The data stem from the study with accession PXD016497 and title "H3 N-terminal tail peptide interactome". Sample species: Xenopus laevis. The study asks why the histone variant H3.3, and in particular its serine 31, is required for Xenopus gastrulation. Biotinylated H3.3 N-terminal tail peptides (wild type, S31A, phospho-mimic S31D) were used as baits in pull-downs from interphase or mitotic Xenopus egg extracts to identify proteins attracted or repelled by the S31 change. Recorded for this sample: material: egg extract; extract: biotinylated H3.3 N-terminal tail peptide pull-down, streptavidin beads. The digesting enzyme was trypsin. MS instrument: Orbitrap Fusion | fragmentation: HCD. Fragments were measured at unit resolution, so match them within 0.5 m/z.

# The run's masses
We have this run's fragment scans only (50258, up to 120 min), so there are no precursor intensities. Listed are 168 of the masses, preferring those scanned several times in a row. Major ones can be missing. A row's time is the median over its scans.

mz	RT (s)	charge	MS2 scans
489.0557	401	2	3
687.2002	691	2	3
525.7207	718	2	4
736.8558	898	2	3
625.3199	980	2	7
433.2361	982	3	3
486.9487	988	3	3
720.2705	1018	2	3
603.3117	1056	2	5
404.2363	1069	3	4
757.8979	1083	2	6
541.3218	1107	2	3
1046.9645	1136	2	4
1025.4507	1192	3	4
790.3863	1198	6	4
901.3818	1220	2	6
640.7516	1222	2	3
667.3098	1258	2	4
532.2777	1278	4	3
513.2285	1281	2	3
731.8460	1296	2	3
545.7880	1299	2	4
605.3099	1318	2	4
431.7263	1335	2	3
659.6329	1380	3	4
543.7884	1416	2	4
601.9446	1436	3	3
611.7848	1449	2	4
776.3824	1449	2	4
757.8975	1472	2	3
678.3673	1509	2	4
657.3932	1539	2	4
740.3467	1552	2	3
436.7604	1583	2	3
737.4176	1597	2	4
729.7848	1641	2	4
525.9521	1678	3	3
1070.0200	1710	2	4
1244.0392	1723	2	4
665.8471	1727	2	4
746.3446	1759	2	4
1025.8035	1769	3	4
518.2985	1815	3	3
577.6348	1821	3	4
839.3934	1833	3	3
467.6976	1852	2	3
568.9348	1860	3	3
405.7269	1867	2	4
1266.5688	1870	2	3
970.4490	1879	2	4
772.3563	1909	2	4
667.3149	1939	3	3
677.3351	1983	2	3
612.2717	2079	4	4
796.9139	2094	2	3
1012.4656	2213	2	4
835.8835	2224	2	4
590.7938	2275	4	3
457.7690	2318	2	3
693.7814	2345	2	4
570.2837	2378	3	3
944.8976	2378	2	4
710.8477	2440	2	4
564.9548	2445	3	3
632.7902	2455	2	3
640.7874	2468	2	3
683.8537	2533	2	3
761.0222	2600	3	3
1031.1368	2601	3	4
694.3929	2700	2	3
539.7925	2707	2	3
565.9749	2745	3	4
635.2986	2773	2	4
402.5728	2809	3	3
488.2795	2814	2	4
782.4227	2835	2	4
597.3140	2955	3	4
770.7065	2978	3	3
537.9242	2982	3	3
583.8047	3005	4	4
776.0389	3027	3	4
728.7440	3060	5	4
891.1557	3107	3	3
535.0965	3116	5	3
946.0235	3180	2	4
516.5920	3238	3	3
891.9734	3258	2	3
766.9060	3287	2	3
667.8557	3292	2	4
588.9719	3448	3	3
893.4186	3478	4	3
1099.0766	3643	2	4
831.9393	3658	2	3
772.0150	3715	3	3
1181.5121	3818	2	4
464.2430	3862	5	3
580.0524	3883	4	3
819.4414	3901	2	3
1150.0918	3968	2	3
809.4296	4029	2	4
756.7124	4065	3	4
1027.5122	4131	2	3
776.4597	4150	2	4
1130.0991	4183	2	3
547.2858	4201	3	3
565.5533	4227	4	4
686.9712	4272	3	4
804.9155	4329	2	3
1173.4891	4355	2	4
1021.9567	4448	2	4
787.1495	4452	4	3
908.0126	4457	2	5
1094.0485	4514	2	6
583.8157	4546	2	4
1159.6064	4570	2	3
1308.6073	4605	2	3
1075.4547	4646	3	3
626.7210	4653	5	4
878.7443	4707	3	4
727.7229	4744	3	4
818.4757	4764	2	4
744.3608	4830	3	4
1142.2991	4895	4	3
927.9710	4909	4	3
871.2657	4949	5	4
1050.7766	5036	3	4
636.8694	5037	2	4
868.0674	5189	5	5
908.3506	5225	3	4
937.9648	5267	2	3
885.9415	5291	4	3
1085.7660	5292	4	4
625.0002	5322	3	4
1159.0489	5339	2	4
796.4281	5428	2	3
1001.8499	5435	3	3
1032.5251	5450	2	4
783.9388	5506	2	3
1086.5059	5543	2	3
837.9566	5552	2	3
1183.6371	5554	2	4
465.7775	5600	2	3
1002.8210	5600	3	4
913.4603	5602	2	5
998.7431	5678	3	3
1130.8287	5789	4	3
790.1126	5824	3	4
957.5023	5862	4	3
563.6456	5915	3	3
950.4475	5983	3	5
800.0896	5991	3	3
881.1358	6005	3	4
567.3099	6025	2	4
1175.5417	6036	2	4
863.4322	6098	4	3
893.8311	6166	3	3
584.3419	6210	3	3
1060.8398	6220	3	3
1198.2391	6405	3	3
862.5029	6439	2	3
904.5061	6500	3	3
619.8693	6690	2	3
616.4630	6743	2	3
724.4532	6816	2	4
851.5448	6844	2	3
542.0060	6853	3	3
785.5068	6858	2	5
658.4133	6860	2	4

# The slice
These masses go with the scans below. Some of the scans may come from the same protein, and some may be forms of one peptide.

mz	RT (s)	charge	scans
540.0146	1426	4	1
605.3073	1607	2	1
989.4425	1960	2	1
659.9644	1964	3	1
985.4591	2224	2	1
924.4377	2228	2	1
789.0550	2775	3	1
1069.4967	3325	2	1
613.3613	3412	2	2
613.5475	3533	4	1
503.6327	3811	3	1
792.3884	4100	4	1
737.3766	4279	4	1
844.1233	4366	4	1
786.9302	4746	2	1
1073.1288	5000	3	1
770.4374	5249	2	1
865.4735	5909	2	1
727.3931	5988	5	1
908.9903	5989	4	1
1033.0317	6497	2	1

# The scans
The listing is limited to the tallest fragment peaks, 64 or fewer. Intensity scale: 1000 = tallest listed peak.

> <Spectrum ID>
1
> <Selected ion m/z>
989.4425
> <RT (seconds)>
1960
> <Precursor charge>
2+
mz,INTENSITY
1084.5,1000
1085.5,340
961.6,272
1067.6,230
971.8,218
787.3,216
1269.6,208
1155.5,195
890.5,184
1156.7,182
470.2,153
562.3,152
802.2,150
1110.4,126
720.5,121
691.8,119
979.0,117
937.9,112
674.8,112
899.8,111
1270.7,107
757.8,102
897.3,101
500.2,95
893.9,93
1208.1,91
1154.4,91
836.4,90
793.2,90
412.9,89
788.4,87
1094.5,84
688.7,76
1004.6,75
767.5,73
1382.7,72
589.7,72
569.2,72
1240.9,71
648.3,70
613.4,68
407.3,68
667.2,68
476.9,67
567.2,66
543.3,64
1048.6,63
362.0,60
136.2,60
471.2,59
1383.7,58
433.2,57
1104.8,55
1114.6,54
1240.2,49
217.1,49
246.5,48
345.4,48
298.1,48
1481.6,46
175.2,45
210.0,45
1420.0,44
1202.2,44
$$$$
Identified fragments: 175.2 is y(1) | 470.2 is y(4) | 787.3 is y(7) | 1084.5 is y(10) | 1155.5 is y(11) | 1269.6 is y(12) | 1382.7 is y(13) | 691.8 is y(13)++ | 567.2 is y(5)-H2O | 569.2 is y(11)-H2O++ | 362.0 is b(3)-H2O | 136.2 is imm(Y) | 471.2 is y(4) M+1 | 788.4 is y(7) M+1 | 1085.5 is y(10) M+1 | 1270.7 is y(12) M+1 | 1383.7 is y(13) M+1
ID: EYSSELNAPSLDSDSHAR, 0.90

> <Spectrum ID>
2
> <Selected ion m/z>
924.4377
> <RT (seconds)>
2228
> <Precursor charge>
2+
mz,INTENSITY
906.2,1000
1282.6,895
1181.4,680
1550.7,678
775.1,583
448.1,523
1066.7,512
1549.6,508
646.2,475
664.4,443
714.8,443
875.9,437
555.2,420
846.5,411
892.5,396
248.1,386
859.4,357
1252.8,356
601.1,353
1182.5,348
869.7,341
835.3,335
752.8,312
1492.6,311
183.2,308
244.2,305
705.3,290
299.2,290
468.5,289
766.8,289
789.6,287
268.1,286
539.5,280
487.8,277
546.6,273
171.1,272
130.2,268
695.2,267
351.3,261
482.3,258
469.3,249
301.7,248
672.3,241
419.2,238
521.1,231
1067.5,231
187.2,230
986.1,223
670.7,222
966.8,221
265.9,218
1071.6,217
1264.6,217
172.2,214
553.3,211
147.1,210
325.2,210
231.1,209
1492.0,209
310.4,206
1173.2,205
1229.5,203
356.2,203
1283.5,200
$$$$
Identified fragments: 147.1 is y(1) | 248.1 is y(2) | 448.1 is y(4) | 705.3 is y(6) | 1181.4 is y(10) | 1282.6 is y(11) | 1492.6 is y(13) | 1549.6 is y(14) | 171.1 is b(2) | 299.2 is b(3) | 356.2 is b(4) | 231.1 is y(2)-NH3 | 1182.5 is y(10) M+1 | 1283.5 is y(11) M+1
ID: VAQGPLTDTEMEQAETK, 0.99

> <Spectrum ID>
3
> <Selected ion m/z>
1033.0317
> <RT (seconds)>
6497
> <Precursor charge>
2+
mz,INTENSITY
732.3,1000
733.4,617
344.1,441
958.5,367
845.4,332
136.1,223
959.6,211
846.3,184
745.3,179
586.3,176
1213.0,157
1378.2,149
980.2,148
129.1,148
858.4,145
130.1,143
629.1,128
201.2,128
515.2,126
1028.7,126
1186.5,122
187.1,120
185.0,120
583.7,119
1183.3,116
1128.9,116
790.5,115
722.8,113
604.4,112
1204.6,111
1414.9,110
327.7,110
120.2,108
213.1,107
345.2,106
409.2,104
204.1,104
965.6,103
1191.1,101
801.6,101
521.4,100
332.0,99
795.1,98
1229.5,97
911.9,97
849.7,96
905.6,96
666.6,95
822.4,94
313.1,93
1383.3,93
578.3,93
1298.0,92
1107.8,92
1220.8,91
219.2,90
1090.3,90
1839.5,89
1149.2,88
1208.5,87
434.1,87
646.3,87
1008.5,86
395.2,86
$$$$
Identified fragments: 521.4 is y(5) | 578.3 is y(6) | 732.3 is y(8) | 845.4 is y(9) | 958.5 is y(10) | 1128.9 is y(12) | 344.1 is b(3) | 822.4 is b(7) | 1008.5 is b(9) | 129.1 is y(1)-H2O | 201.2 is a(2) or y(2)-NH3 | 120.2 is imm(F) | 136.1 is imm(Y) | 733.4 is y(8) M+1 | 846.3 is y(9) M+1 | 959.6 is y(10) M+1
ID: DLDVSEYDAVIIPGGFGVAK, 0.90

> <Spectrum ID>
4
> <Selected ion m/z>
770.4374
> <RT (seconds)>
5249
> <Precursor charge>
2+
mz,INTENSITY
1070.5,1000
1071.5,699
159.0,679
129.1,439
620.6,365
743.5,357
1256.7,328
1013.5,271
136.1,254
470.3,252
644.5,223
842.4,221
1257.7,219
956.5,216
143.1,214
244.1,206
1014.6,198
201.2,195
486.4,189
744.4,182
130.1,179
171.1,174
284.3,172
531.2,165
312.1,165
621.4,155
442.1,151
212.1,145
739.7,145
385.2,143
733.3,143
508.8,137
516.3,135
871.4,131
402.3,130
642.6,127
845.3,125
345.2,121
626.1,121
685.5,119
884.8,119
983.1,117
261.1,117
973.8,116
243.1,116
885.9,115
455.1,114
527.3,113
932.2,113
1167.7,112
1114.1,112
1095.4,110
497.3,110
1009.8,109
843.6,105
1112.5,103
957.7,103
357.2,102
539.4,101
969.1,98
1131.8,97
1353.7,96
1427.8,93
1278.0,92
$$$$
Identified fragments: 402.3 is y(3) | 531.2 is y(4) | 743.5 is y(6) | 842.4 is y(7) | 956.5 is y(8) | 1013.5 is y(9) | 1070.5 is y(10) | 1256.7 is y(11) | 685.5 is y(12)++ | 171.1 is b(2) | 284.3 is b(3) | 470.3 is b(4) | 527.3 is b(5) | 385.2 is y(3)-NH3 | 143.1 is a(2) | 159.0 is imm(W) | 744.4 is y(6) M+1 | 843.6 is y(7) M+1 | 957.7 is y(8) M+1 | 1014.6 is y(9) M+1 | 1071.5 is y(10) M+1 | 1257.7 is y(11) M+1
ID: LGIWGGNVVLENLR, 0.99

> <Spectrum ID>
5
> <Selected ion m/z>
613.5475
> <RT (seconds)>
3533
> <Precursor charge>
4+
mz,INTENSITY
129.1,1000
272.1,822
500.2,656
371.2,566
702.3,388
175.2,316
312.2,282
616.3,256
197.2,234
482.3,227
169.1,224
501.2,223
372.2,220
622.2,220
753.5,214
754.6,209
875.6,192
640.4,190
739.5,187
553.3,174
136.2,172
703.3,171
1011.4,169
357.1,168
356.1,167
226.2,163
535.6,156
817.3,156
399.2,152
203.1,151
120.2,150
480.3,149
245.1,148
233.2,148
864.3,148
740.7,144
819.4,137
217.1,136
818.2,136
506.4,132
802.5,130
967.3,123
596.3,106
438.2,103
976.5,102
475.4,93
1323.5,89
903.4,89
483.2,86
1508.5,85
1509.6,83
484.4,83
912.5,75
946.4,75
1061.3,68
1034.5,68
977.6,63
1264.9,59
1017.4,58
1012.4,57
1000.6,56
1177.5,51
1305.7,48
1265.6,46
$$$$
Identified fragments: 175.2 is y(1) | 272.1 is y(2) | 371.2 is y(3) | 500.2 is y(4) | 702.3 is y(6) | 817.3 is y(7) | 946.4 is y(8) | 1061.3 is y(9) | 1323.5 is y(11) | 438.2 is b(4) | 553.3 is b(5) | 640.4 is b(6) | 739.5 is b(7) | 1000.6 is b(9) | 753.5 is b(13)++ | 875.6 is b(15)++ | 976.5 is b(17)++ | 482.3 is y(4)-H2O | 622.2 is b(6)-H2O | 501.2 is y(4) M+1 | 703.3 is y(6) M+1
ID: KLPVDSVFNKFDDEDSDEVPR, 0.99

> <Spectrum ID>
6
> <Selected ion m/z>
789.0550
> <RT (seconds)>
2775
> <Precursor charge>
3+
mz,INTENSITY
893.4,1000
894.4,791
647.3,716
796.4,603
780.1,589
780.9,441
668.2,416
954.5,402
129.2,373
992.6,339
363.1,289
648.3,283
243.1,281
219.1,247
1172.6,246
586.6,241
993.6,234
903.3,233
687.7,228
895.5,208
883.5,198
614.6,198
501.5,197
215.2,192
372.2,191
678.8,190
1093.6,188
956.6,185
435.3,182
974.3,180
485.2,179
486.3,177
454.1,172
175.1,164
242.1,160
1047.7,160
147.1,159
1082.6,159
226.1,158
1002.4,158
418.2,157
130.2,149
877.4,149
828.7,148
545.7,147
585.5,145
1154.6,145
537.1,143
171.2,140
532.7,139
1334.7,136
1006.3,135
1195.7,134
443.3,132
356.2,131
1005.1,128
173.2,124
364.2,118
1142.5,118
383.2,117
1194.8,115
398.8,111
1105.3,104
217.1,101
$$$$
Identified fragments: 147.1 is y(1) | 363.1 is y(3) | 647.3 is y(6) | 893.4 is y(8) | 992.6 is y(9) | 1093.6 is y(10) | 1194.8 is y(11) | 883.5 is y(17)++ | 243.1 is b(2) | 372.2 is b(3) | 485.2 is b(4) | 129.2 is y(1)-H2O | 226.1 is b(2)-NH3 | 215.2 is a(2) | 993.6 is y(9) M+1
ID: NKEIDDNSGPTTTVFVGNISEK, 0.99

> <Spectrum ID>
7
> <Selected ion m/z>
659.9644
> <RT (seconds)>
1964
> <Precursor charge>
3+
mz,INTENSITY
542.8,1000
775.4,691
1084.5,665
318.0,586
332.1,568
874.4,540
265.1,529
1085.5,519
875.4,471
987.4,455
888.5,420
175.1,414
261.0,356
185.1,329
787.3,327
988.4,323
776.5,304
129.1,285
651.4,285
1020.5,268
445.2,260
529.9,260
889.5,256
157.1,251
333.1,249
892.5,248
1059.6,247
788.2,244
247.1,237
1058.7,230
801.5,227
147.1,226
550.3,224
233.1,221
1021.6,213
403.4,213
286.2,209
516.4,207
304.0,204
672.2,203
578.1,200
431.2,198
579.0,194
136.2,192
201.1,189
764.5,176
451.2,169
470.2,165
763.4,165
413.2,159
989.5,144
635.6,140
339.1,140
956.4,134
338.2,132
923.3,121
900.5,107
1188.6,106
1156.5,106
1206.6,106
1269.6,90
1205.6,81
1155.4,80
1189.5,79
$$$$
Same neutral mass as scan 1, at another charge and at about the same time. The peaks in common include scan 1's y(1), y(4), y(7), y(10), y(11) and y(12).
Identified fragments: 175.1 is y(1) | 470.2 is y(4) | 672.2 is y(6) | 787.3 is y(7) | 900.5 is y(8) | 987.4 is y(9) | 1084.5 is y(10) | 542.8 is y(10)++ | 1155.4 is y(11) | 1269.6 is y(12) | 635.6 is y(12)++ | 157.1 is y(1)-H2O | 265.1 is a(2) | 578.1 is b(5)-H2O or y(11)++ | 136.2 is imm(Y) | 988.4 is y(9) M+1 | 1085.5 is y(10) M+1
ID: EYSSELNAPSLDSDSHAR, 0.99

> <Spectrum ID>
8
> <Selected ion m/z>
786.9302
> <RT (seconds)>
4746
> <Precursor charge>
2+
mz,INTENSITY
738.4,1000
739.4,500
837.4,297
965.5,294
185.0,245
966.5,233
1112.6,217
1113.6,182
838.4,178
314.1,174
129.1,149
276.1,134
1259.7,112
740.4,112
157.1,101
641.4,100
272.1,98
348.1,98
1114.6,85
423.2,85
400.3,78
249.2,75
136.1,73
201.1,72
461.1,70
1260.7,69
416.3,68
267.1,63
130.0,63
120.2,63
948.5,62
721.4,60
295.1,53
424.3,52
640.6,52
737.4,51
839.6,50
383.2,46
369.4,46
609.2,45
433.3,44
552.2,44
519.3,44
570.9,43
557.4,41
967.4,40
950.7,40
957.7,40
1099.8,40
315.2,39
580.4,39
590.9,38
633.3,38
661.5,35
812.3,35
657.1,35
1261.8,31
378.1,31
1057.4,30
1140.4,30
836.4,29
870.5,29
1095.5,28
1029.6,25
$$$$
Identified fragments: 272.1 is y(2) | 400.3 is y(3) | 641.4 is y(5) | 738.4 is y(6) | 837.4 is y(7) | 965.5 is y(8) | 1112.6 is y(9) | 1259.7 is y(10) | 185.0 is b(2) | 314.1 is b(3) | 461.1 is b(4) | 383.2 is y(3)-NH3 | 948.5 is y(8)-NH3 | 1095.5 is y(9)-NH3 | 433.3 is a(4) | 580.4 is a(5) | 157.1 is a(2) or y(1)-H2O | 739.4 is y(6) M+1 | 838.4 is y(7) M+1 | 1113.6 is y(9) M+1 | 1260.7 is y(10) M+1
ID: LAEFFQVPLQQPR, 0.99

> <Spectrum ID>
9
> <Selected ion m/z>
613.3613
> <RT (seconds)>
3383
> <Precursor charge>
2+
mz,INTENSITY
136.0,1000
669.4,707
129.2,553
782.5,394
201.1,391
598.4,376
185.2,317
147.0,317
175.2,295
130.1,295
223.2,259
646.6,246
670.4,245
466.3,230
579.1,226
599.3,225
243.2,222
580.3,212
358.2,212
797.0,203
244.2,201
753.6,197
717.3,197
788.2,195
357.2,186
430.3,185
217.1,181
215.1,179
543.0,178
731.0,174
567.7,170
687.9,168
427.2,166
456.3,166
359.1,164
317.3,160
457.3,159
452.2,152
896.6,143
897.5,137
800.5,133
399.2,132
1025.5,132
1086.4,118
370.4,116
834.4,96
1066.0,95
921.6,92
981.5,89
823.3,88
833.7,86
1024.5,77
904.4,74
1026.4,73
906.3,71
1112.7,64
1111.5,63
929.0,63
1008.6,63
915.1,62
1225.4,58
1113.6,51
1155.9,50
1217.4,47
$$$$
Identified fragments: 147.0 is y(1) | 317.3 is y(3) | 430.3 is y(4) | 598.4 is y(6) | 669.4 is y(7) | 782.5 is y(8) | 896.6 is y(9) | 1025.5 is y(10) | 1112.7 is y(11) | 201.1 is b(2) | 129.2 is y(1)-H2O | 243.2 is y(2)-NH3 | 1008.6 is y(10)-NH3 | 427.2 is b(4)-NH3 | 670.4 is y(7) M+1 | 1026.4 is y(10) M+1 | 1113.6 is y(11) M+1
ID: LSENIAPALGLK, 0.99

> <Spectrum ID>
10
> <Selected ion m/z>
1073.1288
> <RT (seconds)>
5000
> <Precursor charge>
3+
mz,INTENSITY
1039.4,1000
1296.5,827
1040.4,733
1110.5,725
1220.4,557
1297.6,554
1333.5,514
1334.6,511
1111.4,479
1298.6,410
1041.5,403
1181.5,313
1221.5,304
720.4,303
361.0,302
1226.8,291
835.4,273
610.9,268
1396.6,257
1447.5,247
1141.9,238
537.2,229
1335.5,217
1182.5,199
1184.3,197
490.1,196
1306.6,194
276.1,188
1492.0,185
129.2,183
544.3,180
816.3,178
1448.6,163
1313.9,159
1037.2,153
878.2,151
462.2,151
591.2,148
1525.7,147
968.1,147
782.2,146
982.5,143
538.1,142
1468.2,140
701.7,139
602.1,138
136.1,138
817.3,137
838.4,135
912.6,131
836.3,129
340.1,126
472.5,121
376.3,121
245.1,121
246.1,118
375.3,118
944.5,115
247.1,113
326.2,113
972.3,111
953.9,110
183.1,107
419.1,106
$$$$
Identified fragments: 276.1 is y(2) | 462.2 is y(3) | 591.2 is y(4) | 720.4 is y(5) | 835.4 is y(6) | 982.5 is y(7) | 1039.4 is y(8) | 1110.5 is y(9) | 1181.5 is y(10) | 1296.5 is y(11) | 816.3 is b(7) | 537.2 is b(9)++ | 1220.4 is b(10) | 610.9 is b(10)++ | 1333.5 is b(11) | 1447.5 is b(12) | 1313.9 is b(23)++ | 838.4 is b(14)-H2O++ | 836.3 is y(6) M+1 | 1040.4 is y(8) M+1 | 1111.4 is y(9) M+1 | 1182.5 is y(10) M+1 | 1221.5 is b(10) M+1 | 1297.6 is y(11) M+1 | 1334.6 is b(11) M+1 | 1448.6 is b(12) M+1
ID: TGDQEERQEFINMDEVDAAGFDEEWTR, 0.99

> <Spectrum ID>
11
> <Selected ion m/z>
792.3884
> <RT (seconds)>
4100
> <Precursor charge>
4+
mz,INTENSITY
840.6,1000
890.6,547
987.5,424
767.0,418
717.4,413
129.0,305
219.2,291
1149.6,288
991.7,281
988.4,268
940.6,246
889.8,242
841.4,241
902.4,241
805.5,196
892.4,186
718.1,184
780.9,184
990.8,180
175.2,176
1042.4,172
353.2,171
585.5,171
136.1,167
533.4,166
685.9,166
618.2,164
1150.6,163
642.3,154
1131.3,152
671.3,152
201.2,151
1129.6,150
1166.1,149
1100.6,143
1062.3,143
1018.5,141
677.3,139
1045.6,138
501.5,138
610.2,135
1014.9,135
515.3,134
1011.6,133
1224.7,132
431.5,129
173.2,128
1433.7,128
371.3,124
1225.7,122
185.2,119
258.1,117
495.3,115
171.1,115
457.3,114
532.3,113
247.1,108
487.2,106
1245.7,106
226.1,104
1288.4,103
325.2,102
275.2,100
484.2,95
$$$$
Identified fragments: 175.2 is y(1) | 201.2 is y(3)++ | 532.3 is y(4) | 805.5 is y(7) | 1149.6 is y(10) | 1433.7 is y(13) | 767.0 is y(14)++ | 840.6 is y(15)++ | 940.6 is y(17)++ | 1018.5 is y(28)+++ | 515.3 is y(4)-NH3 | 1045.6 is y(9)-NH3 | 1245.7 is y(11)-NH3 | 226.1 is b(2)-NH3 | 717.4 is y(13)++ or y(6)-NH3 | 1150.6 is y(10) M+1
ID: NKENDENSGPTTTVFVGNISEKASDMLIR, 0.99

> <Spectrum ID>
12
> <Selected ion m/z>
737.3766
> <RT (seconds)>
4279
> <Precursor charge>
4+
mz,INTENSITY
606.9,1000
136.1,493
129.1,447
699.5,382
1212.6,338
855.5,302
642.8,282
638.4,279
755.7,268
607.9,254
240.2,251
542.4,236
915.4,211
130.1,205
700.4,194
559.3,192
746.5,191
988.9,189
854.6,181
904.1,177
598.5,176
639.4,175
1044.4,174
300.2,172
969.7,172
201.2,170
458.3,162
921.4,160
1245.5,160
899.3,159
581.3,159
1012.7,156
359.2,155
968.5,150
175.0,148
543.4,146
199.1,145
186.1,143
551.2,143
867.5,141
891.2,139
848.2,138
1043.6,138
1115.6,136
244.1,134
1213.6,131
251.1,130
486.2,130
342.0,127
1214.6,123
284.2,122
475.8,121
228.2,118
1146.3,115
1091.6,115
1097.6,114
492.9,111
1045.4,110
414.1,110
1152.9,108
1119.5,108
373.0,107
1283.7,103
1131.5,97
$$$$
Identified fragments: 598.5 is y(5) | 915.4 is y(8) | 1115.6 is y(10) | 1212.6 is y(11) | 606.9 is y(11)++ | 1283.7 is y(12) | 699.5 is y(13)++ | 486.2 is b(5) | 969.7 is b(9) | 867.5 is b(16)++ | 129.1 is y(1)-H2O | 1097.6 is y(10)-H2O | 240.2 is b(3)-H2O | 458.3 is y(8)++ or a(5) | 581.3 is b(6)-H2O or y(5)-NH3 | 136.1 is imm(Y) | 1213.6 is y(11) M+1
ID: GSIEVLIKEYSSELNAPSLDSDSHARK selected as M+1, 0.90

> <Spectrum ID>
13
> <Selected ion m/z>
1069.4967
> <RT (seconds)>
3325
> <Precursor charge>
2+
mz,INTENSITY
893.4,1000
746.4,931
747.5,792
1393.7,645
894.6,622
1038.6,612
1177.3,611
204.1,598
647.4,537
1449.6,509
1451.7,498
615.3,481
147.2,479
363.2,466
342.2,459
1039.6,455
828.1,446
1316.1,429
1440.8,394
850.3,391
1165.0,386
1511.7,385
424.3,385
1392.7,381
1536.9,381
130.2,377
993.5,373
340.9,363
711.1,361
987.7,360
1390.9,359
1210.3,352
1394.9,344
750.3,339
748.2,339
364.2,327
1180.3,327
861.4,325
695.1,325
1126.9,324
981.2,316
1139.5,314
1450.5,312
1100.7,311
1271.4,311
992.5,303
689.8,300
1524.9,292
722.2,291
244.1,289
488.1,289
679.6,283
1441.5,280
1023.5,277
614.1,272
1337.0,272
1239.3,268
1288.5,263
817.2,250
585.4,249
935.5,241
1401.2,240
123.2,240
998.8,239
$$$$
Identified fragments: 147.2 is y(1) | 363.2 is y(3) | 647.4 is y(6) | 893.4 is y(8) | 992.5 is y(9) | 1449.6 is y(14) | 1536.9 is y(15) | 244.1 is b(2) | 488.1 is b(4) | 817.2 is y(16)-H2O++ | 342.2 is b(3)-NH3 | 585.4 is b(5)-NH3 | 746.4 is y(7) or b(7) | 1392.7 is y(13) or b(13) | 894.6 is y(8) M+1 | 1450.5 is y(14) M+1
ID: ENDENSGPTTTVFVGNISEK, 0.99

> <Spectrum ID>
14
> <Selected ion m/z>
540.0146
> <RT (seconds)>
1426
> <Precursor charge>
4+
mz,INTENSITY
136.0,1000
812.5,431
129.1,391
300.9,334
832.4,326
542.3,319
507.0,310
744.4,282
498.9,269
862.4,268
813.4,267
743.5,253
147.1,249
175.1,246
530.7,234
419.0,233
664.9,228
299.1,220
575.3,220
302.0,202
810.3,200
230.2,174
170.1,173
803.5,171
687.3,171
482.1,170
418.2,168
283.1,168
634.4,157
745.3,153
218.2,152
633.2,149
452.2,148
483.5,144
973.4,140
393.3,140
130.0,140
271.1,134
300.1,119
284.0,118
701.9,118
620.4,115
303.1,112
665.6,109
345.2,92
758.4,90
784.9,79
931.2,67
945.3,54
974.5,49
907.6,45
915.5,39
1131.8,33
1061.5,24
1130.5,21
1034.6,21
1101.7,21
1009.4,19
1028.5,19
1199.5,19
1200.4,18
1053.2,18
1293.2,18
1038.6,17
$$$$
Identified fragments: none made
ID: no reliable match

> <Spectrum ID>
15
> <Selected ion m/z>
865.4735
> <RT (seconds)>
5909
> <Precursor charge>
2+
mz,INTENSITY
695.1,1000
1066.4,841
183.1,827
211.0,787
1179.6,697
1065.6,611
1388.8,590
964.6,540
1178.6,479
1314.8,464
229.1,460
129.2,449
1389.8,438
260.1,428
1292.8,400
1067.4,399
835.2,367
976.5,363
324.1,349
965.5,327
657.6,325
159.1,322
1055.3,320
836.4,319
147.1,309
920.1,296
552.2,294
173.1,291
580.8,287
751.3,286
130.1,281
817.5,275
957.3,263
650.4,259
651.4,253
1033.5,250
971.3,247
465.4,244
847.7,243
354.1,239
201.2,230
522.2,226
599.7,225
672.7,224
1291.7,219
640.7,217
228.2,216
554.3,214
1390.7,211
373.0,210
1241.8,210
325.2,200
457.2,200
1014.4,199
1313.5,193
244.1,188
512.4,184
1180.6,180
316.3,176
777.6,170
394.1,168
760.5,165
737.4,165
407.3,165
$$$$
Identified fragments: 147.1 is y(1) | 260.1 is y(2) | 522.2 is y(4) | 650.4 is y(5) | 964.6 is y(8) | 1065.6 is y(9) | 1178.6 is y(10) | 1291.7 is y(11) | 1388.8 is y(12) | 695.1 is y(12)++ | 229.1 is b(2) | 552.2 is b(5) | 129.2 is y(1)-H2O | 760.5 is y(6)-H2O | 817.5 is y(7)-H2O | 580.8 is y(10)-H2O++ | 324.1 is b(3)-H2O | 201.2 is a(2) | 965.5 is y(8) M+1 | 1389.8 is y(12) M+1
ID: LDLPLLTEGQQFDLK, 0.99

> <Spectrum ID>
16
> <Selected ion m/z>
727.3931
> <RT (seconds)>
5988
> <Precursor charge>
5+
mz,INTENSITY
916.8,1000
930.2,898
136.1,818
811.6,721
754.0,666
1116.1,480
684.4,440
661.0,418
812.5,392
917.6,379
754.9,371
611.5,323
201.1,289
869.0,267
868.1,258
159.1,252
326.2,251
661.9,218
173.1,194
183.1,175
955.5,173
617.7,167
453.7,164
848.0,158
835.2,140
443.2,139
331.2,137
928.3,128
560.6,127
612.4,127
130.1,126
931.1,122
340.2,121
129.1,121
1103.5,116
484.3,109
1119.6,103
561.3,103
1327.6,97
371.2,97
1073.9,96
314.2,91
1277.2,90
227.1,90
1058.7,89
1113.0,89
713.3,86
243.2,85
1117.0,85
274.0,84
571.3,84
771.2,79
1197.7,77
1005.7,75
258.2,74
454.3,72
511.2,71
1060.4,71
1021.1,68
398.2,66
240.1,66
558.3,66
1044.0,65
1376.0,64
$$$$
Identified fragments: 331.2 is y(2) | 453.7 is y(7)++ | 511.2 is y(8)++ | 617.7 is y(10)++ | 661.0 is y(11)++ | 754.0 is y(12)++ | 868.1 is y(14)++ | 916.8 is y(15)++ | 611.5 is y(15)+++ | 1376.0 is y(23)++ | 201.1 is b(2) | 314.2 is b(3) | 443.2 is b(4) | 571.3 is b(5) | 684.4 is b(6) | 1103.5 is y(9)-NH3 | 183.1 is b(2)-H2O | 173.1 is a(2) | 136.1 is imm(Y) | 159.1 is imm(W)
ID: SLIEKIPTAKPELFAYPLDWSIVDTTLMERR, 0.99

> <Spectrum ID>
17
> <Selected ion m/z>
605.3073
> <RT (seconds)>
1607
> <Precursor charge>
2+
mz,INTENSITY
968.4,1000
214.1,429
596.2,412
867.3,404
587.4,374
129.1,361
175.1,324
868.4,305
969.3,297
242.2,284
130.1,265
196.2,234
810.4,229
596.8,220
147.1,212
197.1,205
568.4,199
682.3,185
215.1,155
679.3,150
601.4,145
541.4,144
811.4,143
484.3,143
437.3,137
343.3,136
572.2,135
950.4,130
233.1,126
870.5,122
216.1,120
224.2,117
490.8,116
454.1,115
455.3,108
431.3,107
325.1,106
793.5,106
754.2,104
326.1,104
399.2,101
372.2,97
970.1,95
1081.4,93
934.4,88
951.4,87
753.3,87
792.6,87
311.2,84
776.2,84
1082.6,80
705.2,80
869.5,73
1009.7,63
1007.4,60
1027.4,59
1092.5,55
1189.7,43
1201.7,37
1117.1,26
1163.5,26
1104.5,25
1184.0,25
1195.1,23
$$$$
Identified fragments: 175.1 is y(1) | 437.3 is y(3) | 568.4 is y(4) | 682.3 is y(5) | 753.3 is y(6) | 810.4 is y(7) | 867.3 is y(8) | 968.4 is y(9) | 1081.4 is y(10) | 541.4 is y(10)++ | 242.2 is b(2) | 343.3 is b(3) | 950.4 is y(9)-H2O | 224.2 is b(2)-H2O | 325.1 is b(3)-H2O | 214.1 is a(2) | 372.2 is a(4) | 1007.4 is a(10) | 596.2 is precursor-H2O++ | 811.4 is y(7) M+1 | 969.3 is y(9) M+1 | 1082.6 is y(10) M+1
ID: QLTGGANMYVR, 0.99

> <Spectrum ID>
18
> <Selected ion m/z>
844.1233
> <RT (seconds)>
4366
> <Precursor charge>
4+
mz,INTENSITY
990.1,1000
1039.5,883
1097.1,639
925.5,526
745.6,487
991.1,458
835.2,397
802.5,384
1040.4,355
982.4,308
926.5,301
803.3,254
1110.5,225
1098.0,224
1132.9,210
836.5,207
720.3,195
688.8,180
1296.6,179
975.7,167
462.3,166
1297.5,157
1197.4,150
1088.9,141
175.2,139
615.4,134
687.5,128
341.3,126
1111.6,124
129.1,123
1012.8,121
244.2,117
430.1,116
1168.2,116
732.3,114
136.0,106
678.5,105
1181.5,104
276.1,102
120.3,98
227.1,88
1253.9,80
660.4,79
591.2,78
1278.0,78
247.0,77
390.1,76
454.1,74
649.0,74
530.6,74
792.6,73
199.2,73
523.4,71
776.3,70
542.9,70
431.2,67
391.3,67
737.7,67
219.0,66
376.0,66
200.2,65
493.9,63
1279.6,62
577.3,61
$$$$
Compared with scan 10, this peptide measures about 156.10 Da heavier. Recurring here: scan 10's y(3), y(5), y(6), y(7), y(8), y(9), y(10) and y(11). Moved by the same mass, divided by the ion's charge: that scan's b(9)++ to 615.4 (b(10)++ here), b(10)++ to 688.8 (b(11)++ here).
Identified fragments: 175.2 is y(1) | 276.1 is y(2) | 462.3 is y(3) | 720.3 is y(5) | 835.2 is y(6) | 982.4 is y(7) | 1039.5 is y(8) | 1110.5 is y(9) | 1181.5 is y(10) | 1296.6 is y(11) | 649.0 is y(11)++ | 430.1 is b(4) | 615.4 is b(10)++ | 688.8 is b(11)++ | 745.6 is b(12)++ | 802.5 is b(13)++ | 925.5 is b(15)++ | 990.1 is b(16)++ | 1097.1 is b(18)++ | 1132.9 is b(19)++ | 1168.2 is b(20)++ | 129.1 is a(1) | 1040.4 is y(8) M+1 | 1111.6 is y(9) M+1 | 1297.5 is y(11) M+1
ID: RTGDQEERQEFINMDEVDAAGFDEEWTR, 0.99

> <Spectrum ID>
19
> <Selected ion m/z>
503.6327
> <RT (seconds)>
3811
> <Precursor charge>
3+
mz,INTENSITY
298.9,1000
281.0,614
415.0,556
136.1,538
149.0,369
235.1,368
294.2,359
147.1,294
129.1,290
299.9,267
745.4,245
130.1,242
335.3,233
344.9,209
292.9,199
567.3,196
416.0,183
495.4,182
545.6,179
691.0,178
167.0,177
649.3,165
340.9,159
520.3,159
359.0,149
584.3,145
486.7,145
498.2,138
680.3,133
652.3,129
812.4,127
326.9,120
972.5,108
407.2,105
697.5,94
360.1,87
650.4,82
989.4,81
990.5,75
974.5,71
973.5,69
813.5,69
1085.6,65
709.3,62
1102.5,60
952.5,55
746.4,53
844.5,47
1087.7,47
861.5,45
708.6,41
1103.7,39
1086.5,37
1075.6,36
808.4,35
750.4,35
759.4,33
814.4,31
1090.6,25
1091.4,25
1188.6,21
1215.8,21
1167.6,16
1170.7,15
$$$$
Identified fragments: 147.1 is y(1) | 294.2 is y(2) | 407.2 is y(3) | 520.3 is y(4) | 649.3 is y(5) | 812.4 is y(6) | 691.0 is y(11)++ | 584.3 is b(5) | 292.9 is b(5)++ | 697.5 is b(6) | 989.4 is b(8) | 495.4 is b(8)++ | 1102.5 is b(9) | 1215.8 is b(10) | 129.1 is y(1)-H2O | 567.3 is b(5)-NH3 | 1085.6 is b(9)-NH3 | 486.7 is b(8)-NH3++ or b(8)-H2O++ | 136.1 is imm(Y) | 650.4 is y(5) M+1 | 813.5 is y(6) M+1 | 1086.5 is b(9)-NH3 M+1 | 1103.7 is b(9) M+1
ID: KDRIAIYELLFK, 0.99

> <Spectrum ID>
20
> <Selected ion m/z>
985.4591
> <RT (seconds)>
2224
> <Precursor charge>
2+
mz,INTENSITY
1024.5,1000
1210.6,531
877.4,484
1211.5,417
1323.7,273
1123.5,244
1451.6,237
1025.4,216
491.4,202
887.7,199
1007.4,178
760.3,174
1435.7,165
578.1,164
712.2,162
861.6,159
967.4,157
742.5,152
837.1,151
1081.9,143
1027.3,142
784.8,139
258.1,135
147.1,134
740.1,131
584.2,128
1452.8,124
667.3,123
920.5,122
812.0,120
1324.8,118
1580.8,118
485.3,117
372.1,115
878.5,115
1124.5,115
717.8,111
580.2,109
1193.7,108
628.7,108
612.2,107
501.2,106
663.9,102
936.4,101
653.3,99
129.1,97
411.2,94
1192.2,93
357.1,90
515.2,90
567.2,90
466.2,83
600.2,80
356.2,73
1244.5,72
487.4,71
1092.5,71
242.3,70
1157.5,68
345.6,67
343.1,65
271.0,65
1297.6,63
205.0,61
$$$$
Identified fragments: 147.1 is y(1) | 578.1 is y(6) | 877.4 is y(9) | 1024.5 is y(10) | 1123.5 is y(11) | 1210.6 is y(12) | 1323.7 is y(13) | 1451.6 is y(14) | 1580.8 is y(15) | 760.3 is b(8) | 129.1 is y(1)-H2O | 258.1 is y(2)-H2O | 372.1 is b(5)-H2O | 501.2 is b(6)-H2O | 878.5 is y(9) M+1 | 1025.4 is y(10) M+1 | 1124.5 is y(11) M+1 | 1211.5 is y(12) M+1 | 1324.8 is y(13) M+1
ID: GTSGSEQLSVFGQNSGASEK, 0.99

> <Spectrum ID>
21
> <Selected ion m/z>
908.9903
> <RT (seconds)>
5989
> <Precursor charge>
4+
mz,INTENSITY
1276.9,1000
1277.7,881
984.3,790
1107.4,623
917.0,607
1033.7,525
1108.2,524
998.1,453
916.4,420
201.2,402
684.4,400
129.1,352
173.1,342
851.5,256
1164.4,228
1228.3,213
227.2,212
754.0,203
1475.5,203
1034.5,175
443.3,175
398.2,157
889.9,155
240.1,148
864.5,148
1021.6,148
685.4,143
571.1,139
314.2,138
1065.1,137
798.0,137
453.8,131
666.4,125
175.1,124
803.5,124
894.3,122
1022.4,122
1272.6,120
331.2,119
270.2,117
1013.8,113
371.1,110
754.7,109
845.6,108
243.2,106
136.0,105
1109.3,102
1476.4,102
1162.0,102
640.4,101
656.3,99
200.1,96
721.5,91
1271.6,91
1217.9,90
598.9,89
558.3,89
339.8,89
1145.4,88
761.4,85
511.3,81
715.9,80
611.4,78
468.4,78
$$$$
The same neutral mass as scan 16, at another charge and at about the same time. Recurring here: that scan's b(4), b(6), y(2), y(7)++, y(8)++, y(12)++, y(15)++ and y(15)+++.
Identified fragments: 175.1 is y(1) | 331.2 is y(2) | 453.8 is y(7)++ | 1021.6 is y(8) | 511.3 is y(8)++ | 754.0 is y(12)++ | 916.4 is y(15)++ | 611.4 is y(15)+++ | 998.1 is y(16)++ | 1033.7 is y(17)++ | 1107.4 is y(18)++ | 1228.3 is y(20)++ | 1276.9 is y(21)++ | 851.5 is y(21)+++ | 894.3 is y(22)+++ | 1475.5 is y(25)++ | 984.3 is y(25)+++ | 201.2 is b(2) | 314.2 is b(3) | 443.3 is b(4) | 684.4 is b(6) | 666.4 is b(6)-H2O | 864.5 is b(8)-H2O | 468.4 is b(9)-H2O++ | 173.1 is a(2) | 136.0 is imm(Y) | 685.4 is b(6) M+1 | 1022.4 is y(8) M+1
ID: SLIEKIPTAKPELFAYPLDWSIVDTTLMERR, 0.99

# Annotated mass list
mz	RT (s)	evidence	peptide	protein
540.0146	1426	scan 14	unassigned	-
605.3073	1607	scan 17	QLTGGANMYVR	mcm3ap.L
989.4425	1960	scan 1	EYSSELNAPSLDSDSHAR	rbm25.S
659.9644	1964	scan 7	EYSSELNAPSLDSDSHAR	rbm25.S
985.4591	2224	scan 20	GTSGSEQLSVFGQNSGASEK	mcm3ap.L
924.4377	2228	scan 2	VAQGPLTDTEMEQAETK	mcm3ap.L
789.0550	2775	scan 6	NKEIDDNSGPTTTVFVGNISEK	a variant or close relative of rbm25.S
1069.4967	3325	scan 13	ENDENSGPTTTVFVGNISEK	rbm25.S
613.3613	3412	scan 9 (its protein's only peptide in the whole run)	LSENIAPALGLK	rpp38.S (rests on one peptide)
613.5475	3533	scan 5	KLPVDSVFNKFDDEDSDEVPR	rbm25.S
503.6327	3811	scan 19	KDRIAIYELLFK	rps10
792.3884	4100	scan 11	NKENDENSGPTTTVFVGNISEKASDMLIR	rbm25.S
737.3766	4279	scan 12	GSIEVLIKEYSSELNAPSLDSDSHARK selected as M+1	rbm25.S
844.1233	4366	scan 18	RTGDQEERQEFINMDEVDAAGFDEEWTR	mlf2.L
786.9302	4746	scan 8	LAEFFQVPLQQPR	gstk1.L
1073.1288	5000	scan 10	TGDQEERQEFINMDEVDAAGFDEEWTR	mlf2.L
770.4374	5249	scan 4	LGIWGGNVVLENLR	vps13c.L
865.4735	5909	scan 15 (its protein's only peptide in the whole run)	LDLPLLTEGQQFDLK	srrm2.L (rests on one peptide)
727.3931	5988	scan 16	SLIEKIPTAKPELFAYPLDWSIVDTTLMERR	rbm25.S
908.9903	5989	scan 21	SLIEKIPTAKPELFAYPLDWSIVDTTLMERR	rbm25.S
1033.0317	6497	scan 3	DLDVSEYDAVIIPGGFGVAK	DJ-1/PfpI domain-containing protein (A0A974C6H4)

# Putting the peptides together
- Scans 1, 5, 6, 7, 11, 12, 13, 16 and 21: 7 peptides of RNA-binding protein 25 (rbm25.S, Q08B25) or of its close relatives.
- Scans 2, 17 and 20: 3 peptides of Germinal-center associated nuclear protein (mcm3ap.L, A0A1L8EWK2). These scans cover residues 441-460, 650-660 and 1794-1810 of its 2371 residues.
- Scans 10 and 18: 2 peptides of Myeloid leukemia factor 2 L homeolog isoform X1 (mlf2.L, A0A8J0T9B8). These scans cover residues 175-202 of its 243 residues.